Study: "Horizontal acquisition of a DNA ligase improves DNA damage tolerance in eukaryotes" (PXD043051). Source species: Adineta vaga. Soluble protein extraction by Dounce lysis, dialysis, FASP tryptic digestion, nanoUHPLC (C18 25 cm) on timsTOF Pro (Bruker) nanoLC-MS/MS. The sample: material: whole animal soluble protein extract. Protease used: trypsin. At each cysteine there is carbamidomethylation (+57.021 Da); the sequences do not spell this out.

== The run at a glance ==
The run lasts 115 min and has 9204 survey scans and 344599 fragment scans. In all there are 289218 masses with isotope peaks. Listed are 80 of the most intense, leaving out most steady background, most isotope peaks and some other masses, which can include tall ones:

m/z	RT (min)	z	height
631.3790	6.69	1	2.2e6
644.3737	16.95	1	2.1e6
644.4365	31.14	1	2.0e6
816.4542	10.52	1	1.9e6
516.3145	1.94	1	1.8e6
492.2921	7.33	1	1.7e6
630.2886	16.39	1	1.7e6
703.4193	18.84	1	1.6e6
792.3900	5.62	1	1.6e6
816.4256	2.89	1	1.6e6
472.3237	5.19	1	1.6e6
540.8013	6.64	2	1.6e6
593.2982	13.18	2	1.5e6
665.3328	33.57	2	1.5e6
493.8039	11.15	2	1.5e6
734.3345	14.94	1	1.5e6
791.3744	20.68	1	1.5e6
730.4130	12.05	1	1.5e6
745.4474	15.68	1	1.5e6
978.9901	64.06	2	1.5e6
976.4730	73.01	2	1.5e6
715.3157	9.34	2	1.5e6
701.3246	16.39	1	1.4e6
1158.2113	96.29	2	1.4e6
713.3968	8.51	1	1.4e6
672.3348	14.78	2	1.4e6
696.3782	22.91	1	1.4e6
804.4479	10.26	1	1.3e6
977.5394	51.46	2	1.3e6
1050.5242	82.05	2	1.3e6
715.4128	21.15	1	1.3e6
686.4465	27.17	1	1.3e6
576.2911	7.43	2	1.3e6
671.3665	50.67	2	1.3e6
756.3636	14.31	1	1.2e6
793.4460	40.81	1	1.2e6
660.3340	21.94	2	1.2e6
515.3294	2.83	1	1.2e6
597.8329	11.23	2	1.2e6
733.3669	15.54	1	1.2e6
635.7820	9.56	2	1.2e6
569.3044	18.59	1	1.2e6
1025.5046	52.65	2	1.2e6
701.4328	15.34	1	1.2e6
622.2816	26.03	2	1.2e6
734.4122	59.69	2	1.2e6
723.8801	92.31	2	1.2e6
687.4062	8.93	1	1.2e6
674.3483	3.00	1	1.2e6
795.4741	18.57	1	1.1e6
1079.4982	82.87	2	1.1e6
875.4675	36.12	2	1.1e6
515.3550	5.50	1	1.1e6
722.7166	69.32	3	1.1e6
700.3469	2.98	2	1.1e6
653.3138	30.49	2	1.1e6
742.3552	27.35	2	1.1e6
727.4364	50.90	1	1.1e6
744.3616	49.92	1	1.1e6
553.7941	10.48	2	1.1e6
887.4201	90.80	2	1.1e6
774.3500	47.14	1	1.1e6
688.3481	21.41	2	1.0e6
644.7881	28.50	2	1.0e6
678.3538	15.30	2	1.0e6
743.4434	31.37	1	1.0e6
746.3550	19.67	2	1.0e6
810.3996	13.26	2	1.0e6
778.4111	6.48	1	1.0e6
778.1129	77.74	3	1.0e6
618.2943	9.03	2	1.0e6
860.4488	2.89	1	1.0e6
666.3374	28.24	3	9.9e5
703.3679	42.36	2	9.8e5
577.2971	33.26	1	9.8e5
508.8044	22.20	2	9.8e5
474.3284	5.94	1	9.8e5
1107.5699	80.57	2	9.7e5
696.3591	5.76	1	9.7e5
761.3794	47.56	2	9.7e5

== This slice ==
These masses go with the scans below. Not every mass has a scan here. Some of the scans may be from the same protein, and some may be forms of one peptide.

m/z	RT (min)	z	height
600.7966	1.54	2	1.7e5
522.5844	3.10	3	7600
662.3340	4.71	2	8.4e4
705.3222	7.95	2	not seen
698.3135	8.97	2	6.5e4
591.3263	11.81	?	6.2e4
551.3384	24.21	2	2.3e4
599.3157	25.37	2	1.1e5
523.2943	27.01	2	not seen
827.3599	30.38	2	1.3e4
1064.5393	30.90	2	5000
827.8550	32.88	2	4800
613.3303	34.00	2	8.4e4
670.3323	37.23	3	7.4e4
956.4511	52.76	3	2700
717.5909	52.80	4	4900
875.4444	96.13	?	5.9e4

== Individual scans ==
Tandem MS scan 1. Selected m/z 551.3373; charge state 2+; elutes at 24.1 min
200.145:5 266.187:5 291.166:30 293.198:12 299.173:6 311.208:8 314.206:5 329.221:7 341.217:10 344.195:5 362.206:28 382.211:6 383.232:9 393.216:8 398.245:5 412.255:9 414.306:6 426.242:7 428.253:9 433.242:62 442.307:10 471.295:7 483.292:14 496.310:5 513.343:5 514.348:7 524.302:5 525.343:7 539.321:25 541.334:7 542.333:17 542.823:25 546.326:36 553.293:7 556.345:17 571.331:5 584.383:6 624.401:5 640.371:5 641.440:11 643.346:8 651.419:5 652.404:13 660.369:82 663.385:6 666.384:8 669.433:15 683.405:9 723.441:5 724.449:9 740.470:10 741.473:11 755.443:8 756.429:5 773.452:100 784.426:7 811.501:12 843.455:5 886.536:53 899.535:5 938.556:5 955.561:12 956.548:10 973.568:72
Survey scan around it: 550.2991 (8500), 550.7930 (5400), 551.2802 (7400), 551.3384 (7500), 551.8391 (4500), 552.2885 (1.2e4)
Fragment matches: 291.166 is y3; 362.206 is y4; 433.242 is y5; 546.326 is y6; 660.369 is y7; 773.452 is y8; 886.536 is y9; 973.568 is y10; 329.221 is b3; 442.307 is b4; 556.345 is b5; 669.433 is b6; 740.470 is b7; 811.501 is b8; 955.561 is b10; 344.195 is y4-H2O; 643.346 is y7-NH3; 755.443 is y8-H2O; 756.429 is y8-NH3; 956.548 is y10-NH3; 311.208 is b3-H2O; 539.321 is b5-NH3; 651.419 is b6-H2O; 652.404 is b6-NH3; 723.441 is b7-NH3; 414.306 is a4; 641.440 is a6; 542.333 is prec-H2O^2+; 542.823 is prec-NH3^2+; 299.173 is int. NIA; 314.206 is int. SLL; 341.217 is int. LLN; 412.255 is int. LNIA; 428.253 is int. SLLN
Rank 1: KSLLNIAASGK, probability 50%; KSILNIAASGK, probability 50%
These differ only by I and L, which have the same mass.
Protein: a variant or close relative of Alpha-1,4 glucan phosphorylase (EDS130_LOCUS19911, A0A814AX13, Adineta ricciae)

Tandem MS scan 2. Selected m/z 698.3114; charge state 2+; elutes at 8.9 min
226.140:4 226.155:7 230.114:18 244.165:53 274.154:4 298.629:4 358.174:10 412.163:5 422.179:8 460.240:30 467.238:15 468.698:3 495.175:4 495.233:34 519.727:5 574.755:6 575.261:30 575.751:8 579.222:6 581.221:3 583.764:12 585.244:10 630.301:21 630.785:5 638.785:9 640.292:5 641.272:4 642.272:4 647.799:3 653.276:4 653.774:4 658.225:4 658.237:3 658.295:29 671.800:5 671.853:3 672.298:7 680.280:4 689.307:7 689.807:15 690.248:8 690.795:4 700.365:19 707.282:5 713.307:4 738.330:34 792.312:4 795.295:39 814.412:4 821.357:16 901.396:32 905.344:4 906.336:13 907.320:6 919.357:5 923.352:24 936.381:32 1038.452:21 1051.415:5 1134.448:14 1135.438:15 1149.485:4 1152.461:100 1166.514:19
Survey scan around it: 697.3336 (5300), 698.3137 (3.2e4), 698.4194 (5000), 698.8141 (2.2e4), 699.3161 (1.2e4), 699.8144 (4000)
Fragment matches: 244.165 is y2; 460.240 is y4; 575.261 is y5; 738.330 is y6; 901.396 is y7; 1038.452 is y8; 519.727 is y8^2+; 1166.514 is y9; 583.764 is y9^2+; 647.799 is y10^2+; 230.114 is b2; 358.174 is b3; 495.233 is b4; 658.295 is b5; 821.357 is b6; 936.381 is b7; 468.698 is b7^2+; 1152.461 is b9; 226.155 is y2-H2O; 1149.485 is y9-NH3; 574.755 is y9-H2O^2+; 638.785 is y10-H2O^2+; 640.292 is b5-H2O; 641.272 is b5-NH3; 919.357 is b7-NH3; 1134.448 is b9-H2O; 1135.438 is b9-NH3; 467.238 is a4; 630.301 is a5; 689.307 is prec-H2O^2+; 689.807 is prec-NH3^2+; 495.175 is int. YDTD; 579.222 is int. HYYD
Rank 1: TQQHYYDTDPK, probability 99%
Protein: a variant or close relative of Alpha-1,4 glucan phosphorylase (EDS130_LOCUS19911, A0A814AX13, Adineta ricciae)

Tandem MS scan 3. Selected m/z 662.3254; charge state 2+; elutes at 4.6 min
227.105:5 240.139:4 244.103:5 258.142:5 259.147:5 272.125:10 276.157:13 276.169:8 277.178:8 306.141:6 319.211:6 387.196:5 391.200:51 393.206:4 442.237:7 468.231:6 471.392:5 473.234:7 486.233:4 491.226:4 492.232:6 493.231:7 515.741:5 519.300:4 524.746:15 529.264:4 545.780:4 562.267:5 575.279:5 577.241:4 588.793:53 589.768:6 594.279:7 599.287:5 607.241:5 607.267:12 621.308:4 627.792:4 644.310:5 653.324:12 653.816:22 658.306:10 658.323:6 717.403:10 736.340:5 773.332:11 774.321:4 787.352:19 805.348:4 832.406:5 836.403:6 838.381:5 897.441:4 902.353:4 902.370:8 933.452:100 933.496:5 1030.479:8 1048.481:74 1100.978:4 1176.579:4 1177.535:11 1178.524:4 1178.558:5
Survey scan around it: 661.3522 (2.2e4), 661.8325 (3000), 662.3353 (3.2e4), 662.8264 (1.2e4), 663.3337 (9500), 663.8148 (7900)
Fragment matches: none
Rank 1: unassigned

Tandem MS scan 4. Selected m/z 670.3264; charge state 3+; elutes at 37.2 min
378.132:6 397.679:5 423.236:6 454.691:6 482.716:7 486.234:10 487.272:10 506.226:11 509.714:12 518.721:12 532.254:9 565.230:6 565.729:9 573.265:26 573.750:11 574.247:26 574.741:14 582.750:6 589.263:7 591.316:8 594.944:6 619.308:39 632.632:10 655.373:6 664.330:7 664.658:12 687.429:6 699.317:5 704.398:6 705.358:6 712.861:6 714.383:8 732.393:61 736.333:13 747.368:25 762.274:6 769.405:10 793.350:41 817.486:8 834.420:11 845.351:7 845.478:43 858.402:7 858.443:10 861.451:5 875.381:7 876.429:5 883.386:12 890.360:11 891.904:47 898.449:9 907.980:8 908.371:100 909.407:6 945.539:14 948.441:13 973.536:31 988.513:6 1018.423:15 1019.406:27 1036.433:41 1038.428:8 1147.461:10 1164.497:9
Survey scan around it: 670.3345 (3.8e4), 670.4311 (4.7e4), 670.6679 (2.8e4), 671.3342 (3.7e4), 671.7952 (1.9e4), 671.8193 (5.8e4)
Fragment matches: 486.234 is y4; 573.265 is y5; 736.333 is y6; 793.350 is y7; 908.371 is y8; 454.691 is y8^2+; 1036.433 is y9; 518.721 is y9^2+; 1164.497 is y10; 582.750 is y10^2+; 891.904 is y15^2+; 948.441 is y16^2+; 632.632 is y16^3+; 732.393 is b6; 845.478 is b7; 423.236 is b7^2+; 973.536 is b8; 487.272 is b8^2+; 890.360 is y8-H2O; 1018.423 is y9-H2O; 1019.406 is y9-NH3; 509.714 is y9-H2O^2+; 1147.461 is y10-NH3; 573.750 is y10-H2O^2+; 883.386 is y15-NH3^2+; 714.383 is b6-H2O; 704.398 is a6; 817.486 is a7; 945.539 is a8; 664.330 is prec-H2O^3+; 664.658 is prec-NH3^3+; 378.132 is int. DDF; 506.226 is int. KDDF
Rank 1: IIKDDFLQQN(+0.98)GYSSHDK, probability 99%
Protein: H(+)-transporting two-sector ATPase (EDS130_LOCUS19139, A0A814Z1M9, Adineta ricciae)

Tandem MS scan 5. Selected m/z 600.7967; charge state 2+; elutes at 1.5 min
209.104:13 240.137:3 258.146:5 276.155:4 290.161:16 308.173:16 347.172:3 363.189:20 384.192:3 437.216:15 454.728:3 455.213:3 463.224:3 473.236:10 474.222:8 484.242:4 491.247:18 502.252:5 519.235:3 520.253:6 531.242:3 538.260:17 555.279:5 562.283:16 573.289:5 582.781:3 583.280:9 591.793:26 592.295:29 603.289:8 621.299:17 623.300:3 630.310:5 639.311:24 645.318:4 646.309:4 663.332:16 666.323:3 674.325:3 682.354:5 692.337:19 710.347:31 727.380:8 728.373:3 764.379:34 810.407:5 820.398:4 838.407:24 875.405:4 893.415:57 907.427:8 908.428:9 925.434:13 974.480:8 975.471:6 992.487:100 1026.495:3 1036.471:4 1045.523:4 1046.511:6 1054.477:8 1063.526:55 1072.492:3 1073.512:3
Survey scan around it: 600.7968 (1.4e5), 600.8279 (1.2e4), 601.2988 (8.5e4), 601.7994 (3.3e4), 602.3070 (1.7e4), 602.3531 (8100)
Fragment matches: 276.155 is y2; 363.189 is y3; 491.247 is y4; 562.283 is y5; 663.332 is y6; 764.379 is y7; 893.415 is y8; 992.487 is y9; 1063.526 is y10; 209.104 is b2; 308.173 is b3; 437.216 is b4; 538.260 is b5; 639.311 is b6; 710.347 is b7; 838.407 is b8; 925.434 is b9; 463.224 is b9^2+; 1054.477 is b10; 258.146 is y2-H2O; 473.236 is y4-H2O; 474.222 is y4-NH3; 645.318 is y6-H2O; 646.309 is y6-NH3; 875.405 is y8-H2O; 974.480 is y9-H2O; 975.471 is y9-NH3; 1045.523 is y10-H2O; 1046.511 is y10-NH3; 290.161 is b3-H2O; 520.253 is b5-H2O; 621.299 is b6-H2O; 692.337 is b7-H2O; 820.398 is b8-H2O; 907.427 is b9-H2O; 1036.471 is b10-H2O; 519.235 is b10-NH3^2+; 682.354 is a7; 810.407 is a8; 591.793 is prec-H2O^2+; 592.295 is prec-H2O^2+ isotope; 908.428 is b9-H2O isotope
Rank 1: HAVETTAQSEK, probability 99%
Protein: H(+)-transporting two-sector ATPase (EDS130_LOCUS19139, A0A814Z1M9, Adineta ricciae)

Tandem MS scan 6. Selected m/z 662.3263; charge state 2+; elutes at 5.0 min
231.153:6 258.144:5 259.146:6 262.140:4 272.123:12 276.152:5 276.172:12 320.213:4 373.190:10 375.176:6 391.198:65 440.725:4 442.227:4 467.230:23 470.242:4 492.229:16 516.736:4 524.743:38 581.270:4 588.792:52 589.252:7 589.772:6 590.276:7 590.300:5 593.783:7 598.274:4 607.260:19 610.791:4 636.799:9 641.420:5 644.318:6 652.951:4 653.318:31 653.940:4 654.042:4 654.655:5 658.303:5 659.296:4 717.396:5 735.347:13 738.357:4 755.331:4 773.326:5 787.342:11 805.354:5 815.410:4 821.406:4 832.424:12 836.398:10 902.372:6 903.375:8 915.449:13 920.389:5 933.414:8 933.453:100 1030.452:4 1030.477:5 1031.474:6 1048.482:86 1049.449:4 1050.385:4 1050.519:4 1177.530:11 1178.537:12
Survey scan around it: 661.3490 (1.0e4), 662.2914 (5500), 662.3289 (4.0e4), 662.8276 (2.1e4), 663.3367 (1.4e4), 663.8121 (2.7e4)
Fragment matches: none
Rank 1: unidentified

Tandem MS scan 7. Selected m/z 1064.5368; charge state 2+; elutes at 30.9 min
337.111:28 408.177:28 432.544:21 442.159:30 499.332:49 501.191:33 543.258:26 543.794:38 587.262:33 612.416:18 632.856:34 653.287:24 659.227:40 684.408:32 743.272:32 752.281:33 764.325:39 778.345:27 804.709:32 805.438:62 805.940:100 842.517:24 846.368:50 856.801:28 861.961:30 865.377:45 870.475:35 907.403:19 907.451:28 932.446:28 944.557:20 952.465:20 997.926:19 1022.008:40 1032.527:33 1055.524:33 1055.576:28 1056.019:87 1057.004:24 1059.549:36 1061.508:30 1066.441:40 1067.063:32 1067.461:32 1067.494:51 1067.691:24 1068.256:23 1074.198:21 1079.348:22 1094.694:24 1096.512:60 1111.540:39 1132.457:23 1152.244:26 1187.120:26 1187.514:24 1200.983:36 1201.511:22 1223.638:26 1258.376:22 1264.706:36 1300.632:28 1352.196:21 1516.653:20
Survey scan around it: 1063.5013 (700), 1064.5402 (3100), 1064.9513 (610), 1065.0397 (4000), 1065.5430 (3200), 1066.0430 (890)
Fragment matches: none
Rank 1: no confident match

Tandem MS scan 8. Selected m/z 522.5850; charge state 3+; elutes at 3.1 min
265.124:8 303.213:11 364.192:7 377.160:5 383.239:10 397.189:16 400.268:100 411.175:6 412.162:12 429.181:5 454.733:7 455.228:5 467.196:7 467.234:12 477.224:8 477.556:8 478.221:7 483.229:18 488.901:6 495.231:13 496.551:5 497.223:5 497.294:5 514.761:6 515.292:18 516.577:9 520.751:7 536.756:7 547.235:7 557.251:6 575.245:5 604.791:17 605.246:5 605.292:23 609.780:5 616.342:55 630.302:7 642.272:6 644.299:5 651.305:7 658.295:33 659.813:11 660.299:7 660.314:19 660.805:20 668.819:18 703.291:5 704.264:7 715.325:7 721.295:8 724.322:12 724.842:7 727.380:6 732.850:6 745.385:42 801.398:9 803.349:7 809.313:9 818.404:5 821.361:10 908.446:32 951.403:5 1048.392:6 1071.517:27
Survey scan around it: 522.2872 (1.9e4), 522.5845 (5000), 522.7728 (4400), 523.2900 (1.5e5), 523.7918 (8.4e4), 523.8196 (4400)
Fragment matches: 303.213 is y2; 400.268 is y3; 515.292 is y4; 616.342 is y5; 745.385 is y6; 908.446 is y7; 454.733 is y7^2+; 1071.517 is y8; 604.791 is y9^2+; 668.819 is y10^2+; 732.850 is y11^2+; 488.901 is y11^3+; 495.231 is b4; 658.295 is b5; 821.361 is b6; 383.239 is y3-NH3; 727.380 is y6-H2O; 364.192 is y6-H2O^2+; 659.813 is y10-H2O^2+; 660.299 is y10-NH3^2+; 477.224 is b4-H2O; 803.349 is b6-H2O; 467.196 is b7-NH3^2+; 467.234 is a4; 630.302 is a5; 516.577 is prec-H2O^3+; 557.251 is int. QQHY; 605.292 is y9^2+ isotope
Rank 1: TQQHYYETDPKR, probability 99%
Protein: a variant or close relative of Alpha-1,4 glucan phosphorylase (EDS130_LOCUS19911, A0A814AX13, Adineta ricciae)

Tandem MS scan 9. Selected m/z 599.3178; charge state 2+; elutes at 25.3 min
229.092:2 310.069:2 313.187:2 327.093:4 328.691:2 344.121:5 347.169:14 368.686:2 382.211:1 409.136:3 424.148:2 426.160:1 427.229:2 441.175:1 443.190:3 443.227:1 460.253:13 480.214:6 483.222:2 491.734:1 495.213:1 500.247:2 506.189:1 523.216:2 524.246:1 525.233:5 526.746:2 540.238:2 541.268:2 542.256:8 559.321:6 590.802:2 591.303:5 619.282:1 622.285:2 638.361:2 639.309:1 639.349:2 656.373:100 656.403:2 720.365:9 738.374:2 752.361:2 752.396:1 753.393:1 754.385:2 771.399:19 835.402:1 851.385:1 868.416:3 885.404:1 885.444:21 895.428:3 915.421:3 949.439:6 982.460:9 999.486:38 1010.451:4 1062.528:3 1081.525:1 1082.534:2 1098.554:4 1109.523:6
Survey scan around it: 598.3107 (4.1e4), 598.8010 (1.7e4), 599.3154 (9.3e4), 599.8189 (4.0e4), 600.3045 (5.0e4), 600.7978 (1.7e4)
Fragment matches: 347.169 is y3; 460.253 is y4; 559.321 is y5; 656.373 is y6; 328.691 is y6^2+; 771.399 is y7; 885.444 is y8; 443.227 is y8^2+; 999.486 is y9; 500.247 is y9^2+; 1098.554 is y10; 313.187 is b3; 427.229 is b4; 542.256 is b5; 639.309 is b6; 738.374 is b7; 638.361 is y6-H2O; 639.349 is y6-NH3; 753.393 is y7-H2O; 868.416 is y8-NH3; 982.460 is y9-NH3; 491.734 is y9-NH3^2+; 1081.525 is y10-NH3; 541.268 is y10-NH3^2+; 524.246 is b5-H2O; 525.233 is b5-NH3; 622.285 is b6-NH3; 720.365 is b7-H2O; 590.802 is prec-NH3^2+; 229.092 is int. NN; 344.121 is int. NND; 441.175 is int. NNDP; 443.190 is int. VNND; 1082.534 is y10-NH3 isotope
Rank 1: VVNNDPVIGDR, probability 99%
Protein: a variant or close relative of Alpha-1,4 glucan phosphorylase (EDS130_LOCUS19911, A0A814AX13, Adineta ricciae)

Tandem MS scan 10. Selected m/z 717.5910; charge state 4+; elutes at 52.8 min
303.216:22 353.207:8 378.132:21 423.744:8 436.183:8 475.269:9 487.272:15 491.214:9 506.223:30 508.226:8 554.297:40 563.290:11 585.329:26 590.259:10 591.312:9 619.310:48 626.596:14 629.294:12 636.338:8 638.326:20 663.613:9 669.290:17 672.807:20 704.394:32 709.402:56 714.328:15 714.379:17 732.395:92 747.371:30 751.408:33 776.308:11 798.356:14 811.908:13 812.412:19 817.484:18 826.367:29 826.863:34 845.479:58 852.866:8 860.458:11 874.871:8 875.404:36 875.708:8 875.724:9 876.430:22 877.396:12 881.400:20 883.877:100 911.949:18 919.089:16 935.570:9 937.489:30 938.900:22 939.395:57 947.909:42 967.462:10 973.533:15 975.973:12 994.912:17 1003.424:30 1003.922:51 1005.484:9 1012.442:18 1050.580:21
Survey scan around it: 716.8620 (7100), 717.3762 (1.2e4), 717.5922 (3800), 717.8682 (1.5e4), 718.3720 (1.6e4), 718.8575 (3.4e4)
Against scan 4, this peptide measures about 858.38 Da heavier. Shared peaks include that scan's b6, b7, b8 and b8^2+. Moved by the same mass, divided by the ion's charge: scan 4's y8^2+ to 883.877 (y14^2+ here), y9^2+ to 947.909 (y15^2+ here).
Fragment matches: 554.297 is y4; 714.328 is y5; 877.396 is y6; 1005.484 is y7; 629.294 is y9^2+; 672.807 is y10^2+; 826.367 is y13^2+; 883.877 is y14^2+; 947.909 is y15^2+; 585.329 is b5; 732.395 is b6; 845.479 is b7; 973.533 is b8; 487.272 is b8^2+; 874.871 is y14-H2O^2+; 938.900 is y15-H2O^2+; 939.395 is y15-NH3^2+; 1003.424 is y16-NH3^2+; 714.379 is b6-H2O; 704.394 is a6; 817.484 is a7; 378.132 is int. DDF; 491.214 is int. DDFL; 506.223 is int. KDDF; 826.863 is y13^2+ isotope; 1003.922 is y16-NH3^2+ isotope
Rank 1: IIKDDFLQQN(+0.98)GYSSHDKYCPFYK, probability 95%
Protein: H(+)-transporting two-sector ATPase (EDS130_LOCUS19139, A0A814Z1M9, Adineta ricciae)

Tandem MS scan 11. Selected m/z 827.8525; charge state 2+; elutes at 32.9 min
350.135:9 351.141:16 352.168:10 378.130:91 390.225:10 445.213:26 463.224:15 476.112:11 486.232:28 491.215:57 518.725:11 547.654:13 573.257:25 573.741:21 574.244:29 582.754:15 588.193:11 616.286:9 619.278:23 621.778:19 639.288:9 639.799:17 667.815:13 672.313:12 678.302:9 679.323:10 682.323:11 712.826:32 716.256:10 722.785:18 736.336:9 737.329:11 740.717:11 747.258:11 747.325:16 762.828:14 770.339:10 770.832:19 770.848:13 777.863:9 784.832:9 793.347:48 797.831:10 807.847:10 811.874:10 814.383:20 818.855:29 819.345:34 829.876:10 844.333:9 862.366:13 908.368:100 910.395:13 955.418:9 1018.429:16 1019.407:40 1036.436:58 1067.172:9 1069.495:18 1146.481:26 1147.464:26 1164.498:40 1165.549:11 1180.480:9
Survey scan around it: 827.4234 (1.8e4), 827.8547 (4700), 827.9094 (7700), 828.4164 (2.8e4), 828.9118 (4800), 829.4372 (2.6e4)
Compared with scan 4, this peptide measures about 354.27 Da lighter. The peaks in common include scan 4's y5, y6, y7, y8, y9, y9^2+, y10 and y10^2+. Moved by the same mass: that scan's b6 to 378.130 (b3 here), b7 to 491.215 (b4 here), b8 to 619.278 (b5 here).
Fragment matches: 486.232 is y4; 573.257 is y5; 736.336 is y6; 793.347 is y7; 908.368 is y8; 1036.436 is y9; 518.725 is y9^2+; 1164.498 is y10; 582.754 is y10^2+; 639.288 is y11^2+; 712.826 is y12^2+; 770.339 is y13^2+; 378.130 is b3; 491.215 is b4; 619.278 is b5; 747.325 is b6; 862.366 is b7; 1018.429 is y9-H2O; 1019.407 is y9-NH3; 1146.481 is y10-H2O; 1147.464 is y10-NH3; 573.741 is y10-H2O^2+; 574.244 is y10-NH3^2+; 844.333 is b7-H2O; 350.135 is a3; 463.224 is a4; 818.855 is prec-H2O^2+; 819.345 is prec-NH3^2+
Rank 1: DDFLQQN(+0.98)GYSSHDK, probability 99%
Protein: H(+)-transporting two-sector ATPase (EDS130_LOCUS19139, A0A814Z1M9, Adineta ricciae)

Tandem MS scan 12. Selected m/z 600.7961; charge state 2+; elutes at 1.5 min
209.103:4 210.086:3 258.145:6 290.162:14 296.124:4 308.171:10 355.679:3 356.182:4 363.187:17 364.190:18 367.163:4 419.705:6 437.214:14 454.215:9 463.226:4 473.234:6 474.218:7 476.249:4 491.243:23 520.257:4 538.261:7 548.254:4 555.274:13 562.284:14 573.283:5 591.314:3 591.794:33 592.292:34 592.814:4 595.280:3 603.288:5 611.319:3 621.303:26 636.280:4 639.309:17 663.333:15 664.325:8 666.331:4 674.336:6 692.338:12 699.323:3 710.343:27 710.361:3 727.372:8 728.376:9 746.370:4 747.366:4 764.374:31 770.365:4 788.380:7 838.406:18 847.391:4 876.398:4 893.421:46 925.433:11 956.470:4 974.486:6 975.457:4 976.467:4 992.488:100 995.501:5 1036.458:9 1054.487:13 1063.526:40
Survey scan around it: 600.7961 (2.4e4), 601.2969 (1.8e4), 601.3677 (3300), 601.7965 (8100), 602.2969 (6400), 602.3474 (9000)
Same precursor as scan 5 and at about the same time. The peaks in common include that scan's y3, y4, y5, y6, y7, y8, y9 and y10.
Fragment matches: 363.187 is y3; 491.243 is y4; 562.284 is y5; 663.333 is y6; 764.374 is y7; 893.421 is y8; 992.488 is y9; 1063.526 is y10; 209.103 is b2; 308.171 is b3; 437.214 is b4; 538.261 is b5; 639.309 is b6; 710.343 is b7; 355.679 is b7^2+; 838.406 is b8; 419.705 is b8^2+; 925.433 is b9; 463.226 is b9^2+; 1054.487 is b10; 258.145 is y2-H2O; 473.234 is y4-H2O; 474.218 is y4-NH3; 746.370 is y7-H2O; 876.398 is y8-NH3; 974.486 is y9-H2O; 975.457 is y9-NH3; 290.162 is b3-H2O; 520.257 is b5-H2O; 621.303 is b6-H2O; 692.338 is b7-H2O; 454.215 is b9-H2O^2+; 1036.458 is b10-H2O; 611.319 is a6; 591.794 is prec-H2O^2+; 592.292 is prec-NH3^2+; 976.467 is y9-NH3 isotope
Rank 1: HAVETTAQSEK, probability 99%
Protein: H(+)-transporting two-sector ATPase (EDS130_LOCUS19139, A0A814Z1M9, Adineta ricciae)

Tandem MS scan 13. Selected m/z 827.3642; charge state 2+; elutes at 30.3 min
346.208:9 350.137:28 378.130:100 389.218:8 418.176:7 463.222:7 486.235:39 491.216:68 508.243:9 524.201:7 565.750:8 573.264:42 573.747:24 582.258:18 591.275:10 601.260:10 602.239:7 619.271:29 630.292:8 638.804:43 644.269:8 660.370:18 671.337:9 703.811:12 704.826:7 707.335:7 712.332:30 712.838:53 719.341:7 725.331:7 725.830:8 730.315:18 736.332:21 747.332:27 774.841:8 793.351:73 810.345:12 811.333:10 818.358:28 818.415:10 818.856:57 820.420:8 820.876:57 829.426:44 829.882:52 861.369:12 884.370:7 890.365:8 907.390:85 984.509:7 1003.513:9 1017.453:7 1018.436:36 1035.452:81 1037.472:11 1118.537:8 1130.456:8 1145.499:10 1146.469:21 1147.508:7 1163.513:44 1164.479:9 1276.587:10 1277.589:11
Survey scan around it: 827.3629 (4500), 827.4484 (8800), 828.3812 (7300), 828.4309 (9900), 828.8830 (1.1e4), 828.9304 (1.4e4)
Relative to scan 11, the neutral mass is about 0.98 Da lighter. The peaks in common include that scan's b3, b4, b5, b6, y4, y5, y6 and y7. Shifted by that mass, divided by the ion's charge: scan 11's y8 to 907.390, y9 to 1035.452, y10 to 1163.513, y10^2+ to 582.258, y11^2+ to 638.804.
Fragment matches: 486.235 is y4; 573.264 is y5; 736.332 is y6; 793.351 is y7; 907.390 is y8; 1035.452 is y9; 1163.513 is y10; 582.258 is y10^2+; 1276.587 is y11; 638.804 is y11^2+; 712.332 is y12^2+; 378.130 is b3; 491.216 is b4; 619.271 is b5; 747.332 is b6; 861.369 is b7; 890.365 is y8-NH3; 1017.453 is y9-H2O; 1018.436 is y9-NH3; 1145.499 is y10-H2O; 1146.469 is y10-NH3; 573.747 is y10-NH3^2+; 630.292 is y11-NH3^2+; 703.811 is y12-NH3^2+; 601.260 is b5-H2O; 602.239 is b5-NH3; 730.315 is b6-NH3; 350.137 is a3; 463.222 is a4; 591.275 is a5; 719.341 is a6; 818.358 is prec-H2O^2+; 818.856 is prec-NH3^2+; 389.218 is int. FLQ; 1277.589 is y11 isotope
Rank 1: DDFLQQNGYSSHDK, probability 99%
Protein: H(+)-transporting two-sector ATPase (EDS130_LOCUS19139, A0A814Z1M9, Adineta ricciae)

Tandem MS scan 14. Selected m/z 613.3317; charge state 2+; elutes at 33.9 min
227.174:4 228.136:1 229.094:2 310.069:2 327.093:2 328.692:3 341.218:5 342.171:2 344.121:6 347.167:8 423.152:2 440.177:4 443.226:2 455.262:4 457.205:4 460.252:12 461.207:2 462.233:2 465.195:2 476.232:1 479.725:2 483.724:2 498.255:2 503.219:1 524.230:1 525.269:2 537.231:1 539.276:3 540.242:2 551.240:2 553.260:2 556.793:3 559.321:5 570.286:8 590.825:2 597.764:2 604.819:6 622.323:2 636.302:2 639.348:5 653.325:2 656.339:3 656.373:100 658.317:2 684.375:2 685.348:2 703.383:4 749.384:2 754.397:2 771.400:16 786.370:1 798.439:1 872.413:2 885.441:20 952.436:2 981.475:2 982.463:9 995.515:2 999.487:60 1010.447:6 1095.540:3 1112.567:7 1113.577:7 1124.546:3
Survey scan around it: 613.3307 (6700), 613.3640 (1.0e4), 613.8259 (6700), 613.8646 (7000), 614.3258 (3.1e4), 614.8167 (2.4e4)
Fragment matches: 347.167 is y3; 460.252 is y4; 559.321 is y5; 656.373 is y6; 328.692 is y6^2+; 771.400 is y7; 885.441 is y8; 443.226 is y8^2+; 999.487 is y9; 1112.567 is y10; 556.793 is y10^2+; 227.174 is b2; 341.218 is b3; 455.262 is b4; 570.286 is b5; 639.348 is y6-NH3; 981.475 is y9-H2O; 982.463 is y9-NH3; 1095.540 is y10-NH3; 553.260 is b5-NH3; 749.384 is b7-NH3; 604.819 is prec-NH3^2+; 228.136 is int. IN; 229.094 is int. NN; 344.121 is int. NND; 457.205 is int. INND; 1113.577 is y10 isotope
Rank 1: IINNDPVIGDR, probability 99%
Protein: a variant or close relative of Alpha-1,4 glucan phosphorylase (EDS130_LOCUS19911, A0A814AX13, Adineta ricciae)

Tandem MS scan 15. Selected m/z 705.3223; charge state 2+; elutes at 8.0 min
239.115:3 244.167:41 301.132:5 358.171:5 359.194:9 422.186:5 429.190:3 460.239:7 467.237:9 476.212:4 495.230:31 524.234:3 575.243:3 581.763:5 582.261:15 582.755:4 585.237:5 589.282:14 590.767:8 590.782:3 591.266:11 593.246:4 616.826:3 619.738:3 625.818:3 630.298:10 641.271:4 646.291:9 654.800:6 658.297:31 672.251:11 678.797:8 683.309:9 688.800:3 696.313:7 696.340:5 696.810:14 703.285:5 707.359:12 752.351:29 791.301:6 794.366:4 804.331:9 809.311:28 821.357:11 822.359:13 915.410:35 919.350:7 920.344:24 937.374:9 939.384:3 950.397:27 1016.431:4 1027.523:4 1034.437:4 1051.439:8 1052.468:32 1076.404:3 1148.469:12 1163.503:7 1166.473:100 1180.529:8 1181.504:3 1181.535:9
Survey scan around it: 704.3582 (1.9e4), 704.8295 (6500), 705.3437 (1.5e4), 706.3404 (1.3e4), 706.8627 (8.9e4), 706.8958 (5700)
Against scan 8, this peptide measures about 156.10 Da lighter. Recurring here: scan 8's b4, b5 and b6. Moved by the same mass: scan 8's y3 to 244.167 (y2 here), y4 to 359.194 (y3 here), y5 to 460.239 (y4 here), y6 to 589.282 (y5 here), y7 to 752.351 (y6 here).
Fragment matches: 244.167 is y2; 359.194 is y3; 460.239 is y4; 589.282 is y5; 752.351 is y6; 915.410 is y7; 1052.468 is y8; 1180.529 is y9; 590.767 is y9^2+; 654.800 is y10^2+; 358.171 is b3; 495.230 is b4; 658.297 is b5; 821.357 is b6; 950.397 is b7; 1051.439 is b8; 1166.473 is b9; 1163.503 is y9-NH3; 581.763 is y9-H2O^2+; 582.261 is y9-NH3^2+; 646.291 is y10-NH3^2+; 641.271 is b5-NH3; 804.331 is b6-NH3; 1034.437 is b8-NH3; 1148.469 is b9-H2O; 467.237 is a4; 630.298 is a5; 696.313 is prec-H2O^2+; 696.810 is prec-NH3^2+; 429.190 is int. QHY; 591.266 is y9^2+ isotope; 1181.535 is y9 isotope
Rank 1: TQQHYYETDPK, probability 99%
Protein: a variant or close relative of Alpha-1,4 glucan phosphorylase (EDS130_LOCUS19911, A0A814AX13, Adineta ricciae)

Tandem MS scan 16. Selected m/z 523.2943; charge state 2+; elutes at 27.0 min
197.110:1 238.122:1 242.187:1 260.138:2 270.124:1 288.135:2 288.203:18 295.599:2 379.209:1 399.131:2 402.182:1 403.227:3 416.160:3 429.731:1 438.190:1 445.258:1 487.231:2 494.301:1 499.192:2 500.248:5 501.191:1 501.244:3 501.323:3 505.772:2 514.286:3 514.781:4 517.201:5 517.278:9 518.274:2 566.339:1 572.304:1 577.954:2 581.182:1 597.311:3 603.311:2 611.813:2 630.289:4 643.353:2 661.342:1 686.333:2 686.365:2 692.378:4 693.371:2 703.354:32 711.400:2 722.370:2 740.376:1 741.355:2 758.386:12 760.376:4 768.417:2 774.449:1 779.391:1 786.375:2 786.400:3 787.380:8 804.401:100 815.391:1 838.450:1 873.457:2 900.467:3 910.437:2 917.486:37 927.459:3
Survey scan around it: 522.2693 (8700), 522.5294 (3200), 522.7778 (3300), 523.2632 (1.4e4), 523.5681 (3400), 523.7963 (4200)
Fragment matches: 288.203 is y2; 403.227 is y3; 517.278 is y4; 703.354 is y5; 804.401 is y6; 917.486 is y7; 242.187 is b2; 643.353 is b5; 758.386 is b6; 500.248 is y4-NH3; 686.333 is y5-NH3; 787.380 is y6-NH3; 900.467 is y7-NH3; 740.376 is b6-H2O; 741.355 is b6-NH3; 514.286 is prec-H2O^2+; 514.781 is prec-NH3^2+; 260.138 is int. TW-CO; 270.124 is int. TW-H2O; 288.135 is int. TW; 416.160 is int. WND; 517.201 is int. TWND
Rank 1: KITWNDIR, probability 99%
Protein: H(+)-transporting two-sector ATPase (EDS130_LOCUS19139, A0A814Z1M9, Adineta ricciae)

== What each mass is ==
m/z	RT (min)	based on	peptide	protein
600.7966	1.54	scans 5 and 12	HAVETTAQSEK	H(+)-transporting two-sector ATPase (A0A814Z1M9)
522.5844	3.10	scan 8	TQQHYYETDPKR	a variant or close relative of Alpha-1,4 glucan phosphorylase (A0A814AX13)
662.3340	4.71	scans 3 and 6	unassigned	-
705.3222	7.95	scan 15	TQQHYYETDPK	a variant or close relative of Alpha-1,4 glucan phosphorylase (A0A814AX13)
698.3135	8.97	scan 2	TQQHYYDTDPK	a variant or close relative of Alpha-1,4 glucan phosphorylase (A0A814AX13)
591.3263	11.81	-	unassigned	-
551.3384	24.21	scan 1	KSLLNIAASGK (I or L uncertain)	a variant or close relative of Alpha-1,4 glucan phosphorylase (A0A814AX13)
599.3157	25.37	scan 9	VVNNDPVIGDR	a variant or close relative of Alpha-1,4 glucan phosphorylase (A0A814AX13)
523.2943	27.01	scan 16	KITWNDIR	H(+)-transporting two-sector ATPase (A0A814Z1M9)
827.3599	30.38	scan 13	DDFLQQNGYSSHDK	H(+)-transporting two-sector ATPase (A0A814Z1M9)
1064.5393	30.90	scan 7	unassigned	-
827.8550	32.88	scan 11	DDFLQQN(+0.98)GYSSHDK	H(+)-transporting two-sector ATPase (A0A814Z1M9)
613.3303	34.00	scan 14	IINNDPVIGDR	a variant or close relative of Alpha-1,4 glucan phosphorylase (A0A814AX13)
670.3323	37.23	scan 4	IIKDDFLQQN(+0.98)GYSSHDK	H(+)-transporting two-sector ATPase (A0A814Z1M9)
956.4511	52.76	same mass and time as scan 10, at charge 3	IIKDDFLQQN(+0.98)GYSSHDKYCPFYK	H(+)-transporting two-sector ATPase (A0A814Z1M9)
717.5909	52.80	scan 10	IIKDDFLQQN(+0.98)GYSSHDKYCPFYK	H(+)-transporting two-sector ATPase (A0A814Z1M9)
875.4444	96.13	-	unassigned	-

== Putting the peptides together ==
- Scans 1, 2, 8, 9, 14 and 15: 6 peptides of Alpha-1,4 glucan phosphorylase (EDS130_LOCUS19911, A0A814AX13, Adineta ricciae) or of its close relatives.
- Scans 4, 5, 10, 11, 12, 13 and 16: 5 peptides of H(+)-transporting two-sector ATPase (EDS130_LOCUS19139, A0A814Z1M9, Adineta ricciae). These scans cover residues 515-537 and 554-572 of its 619 residues.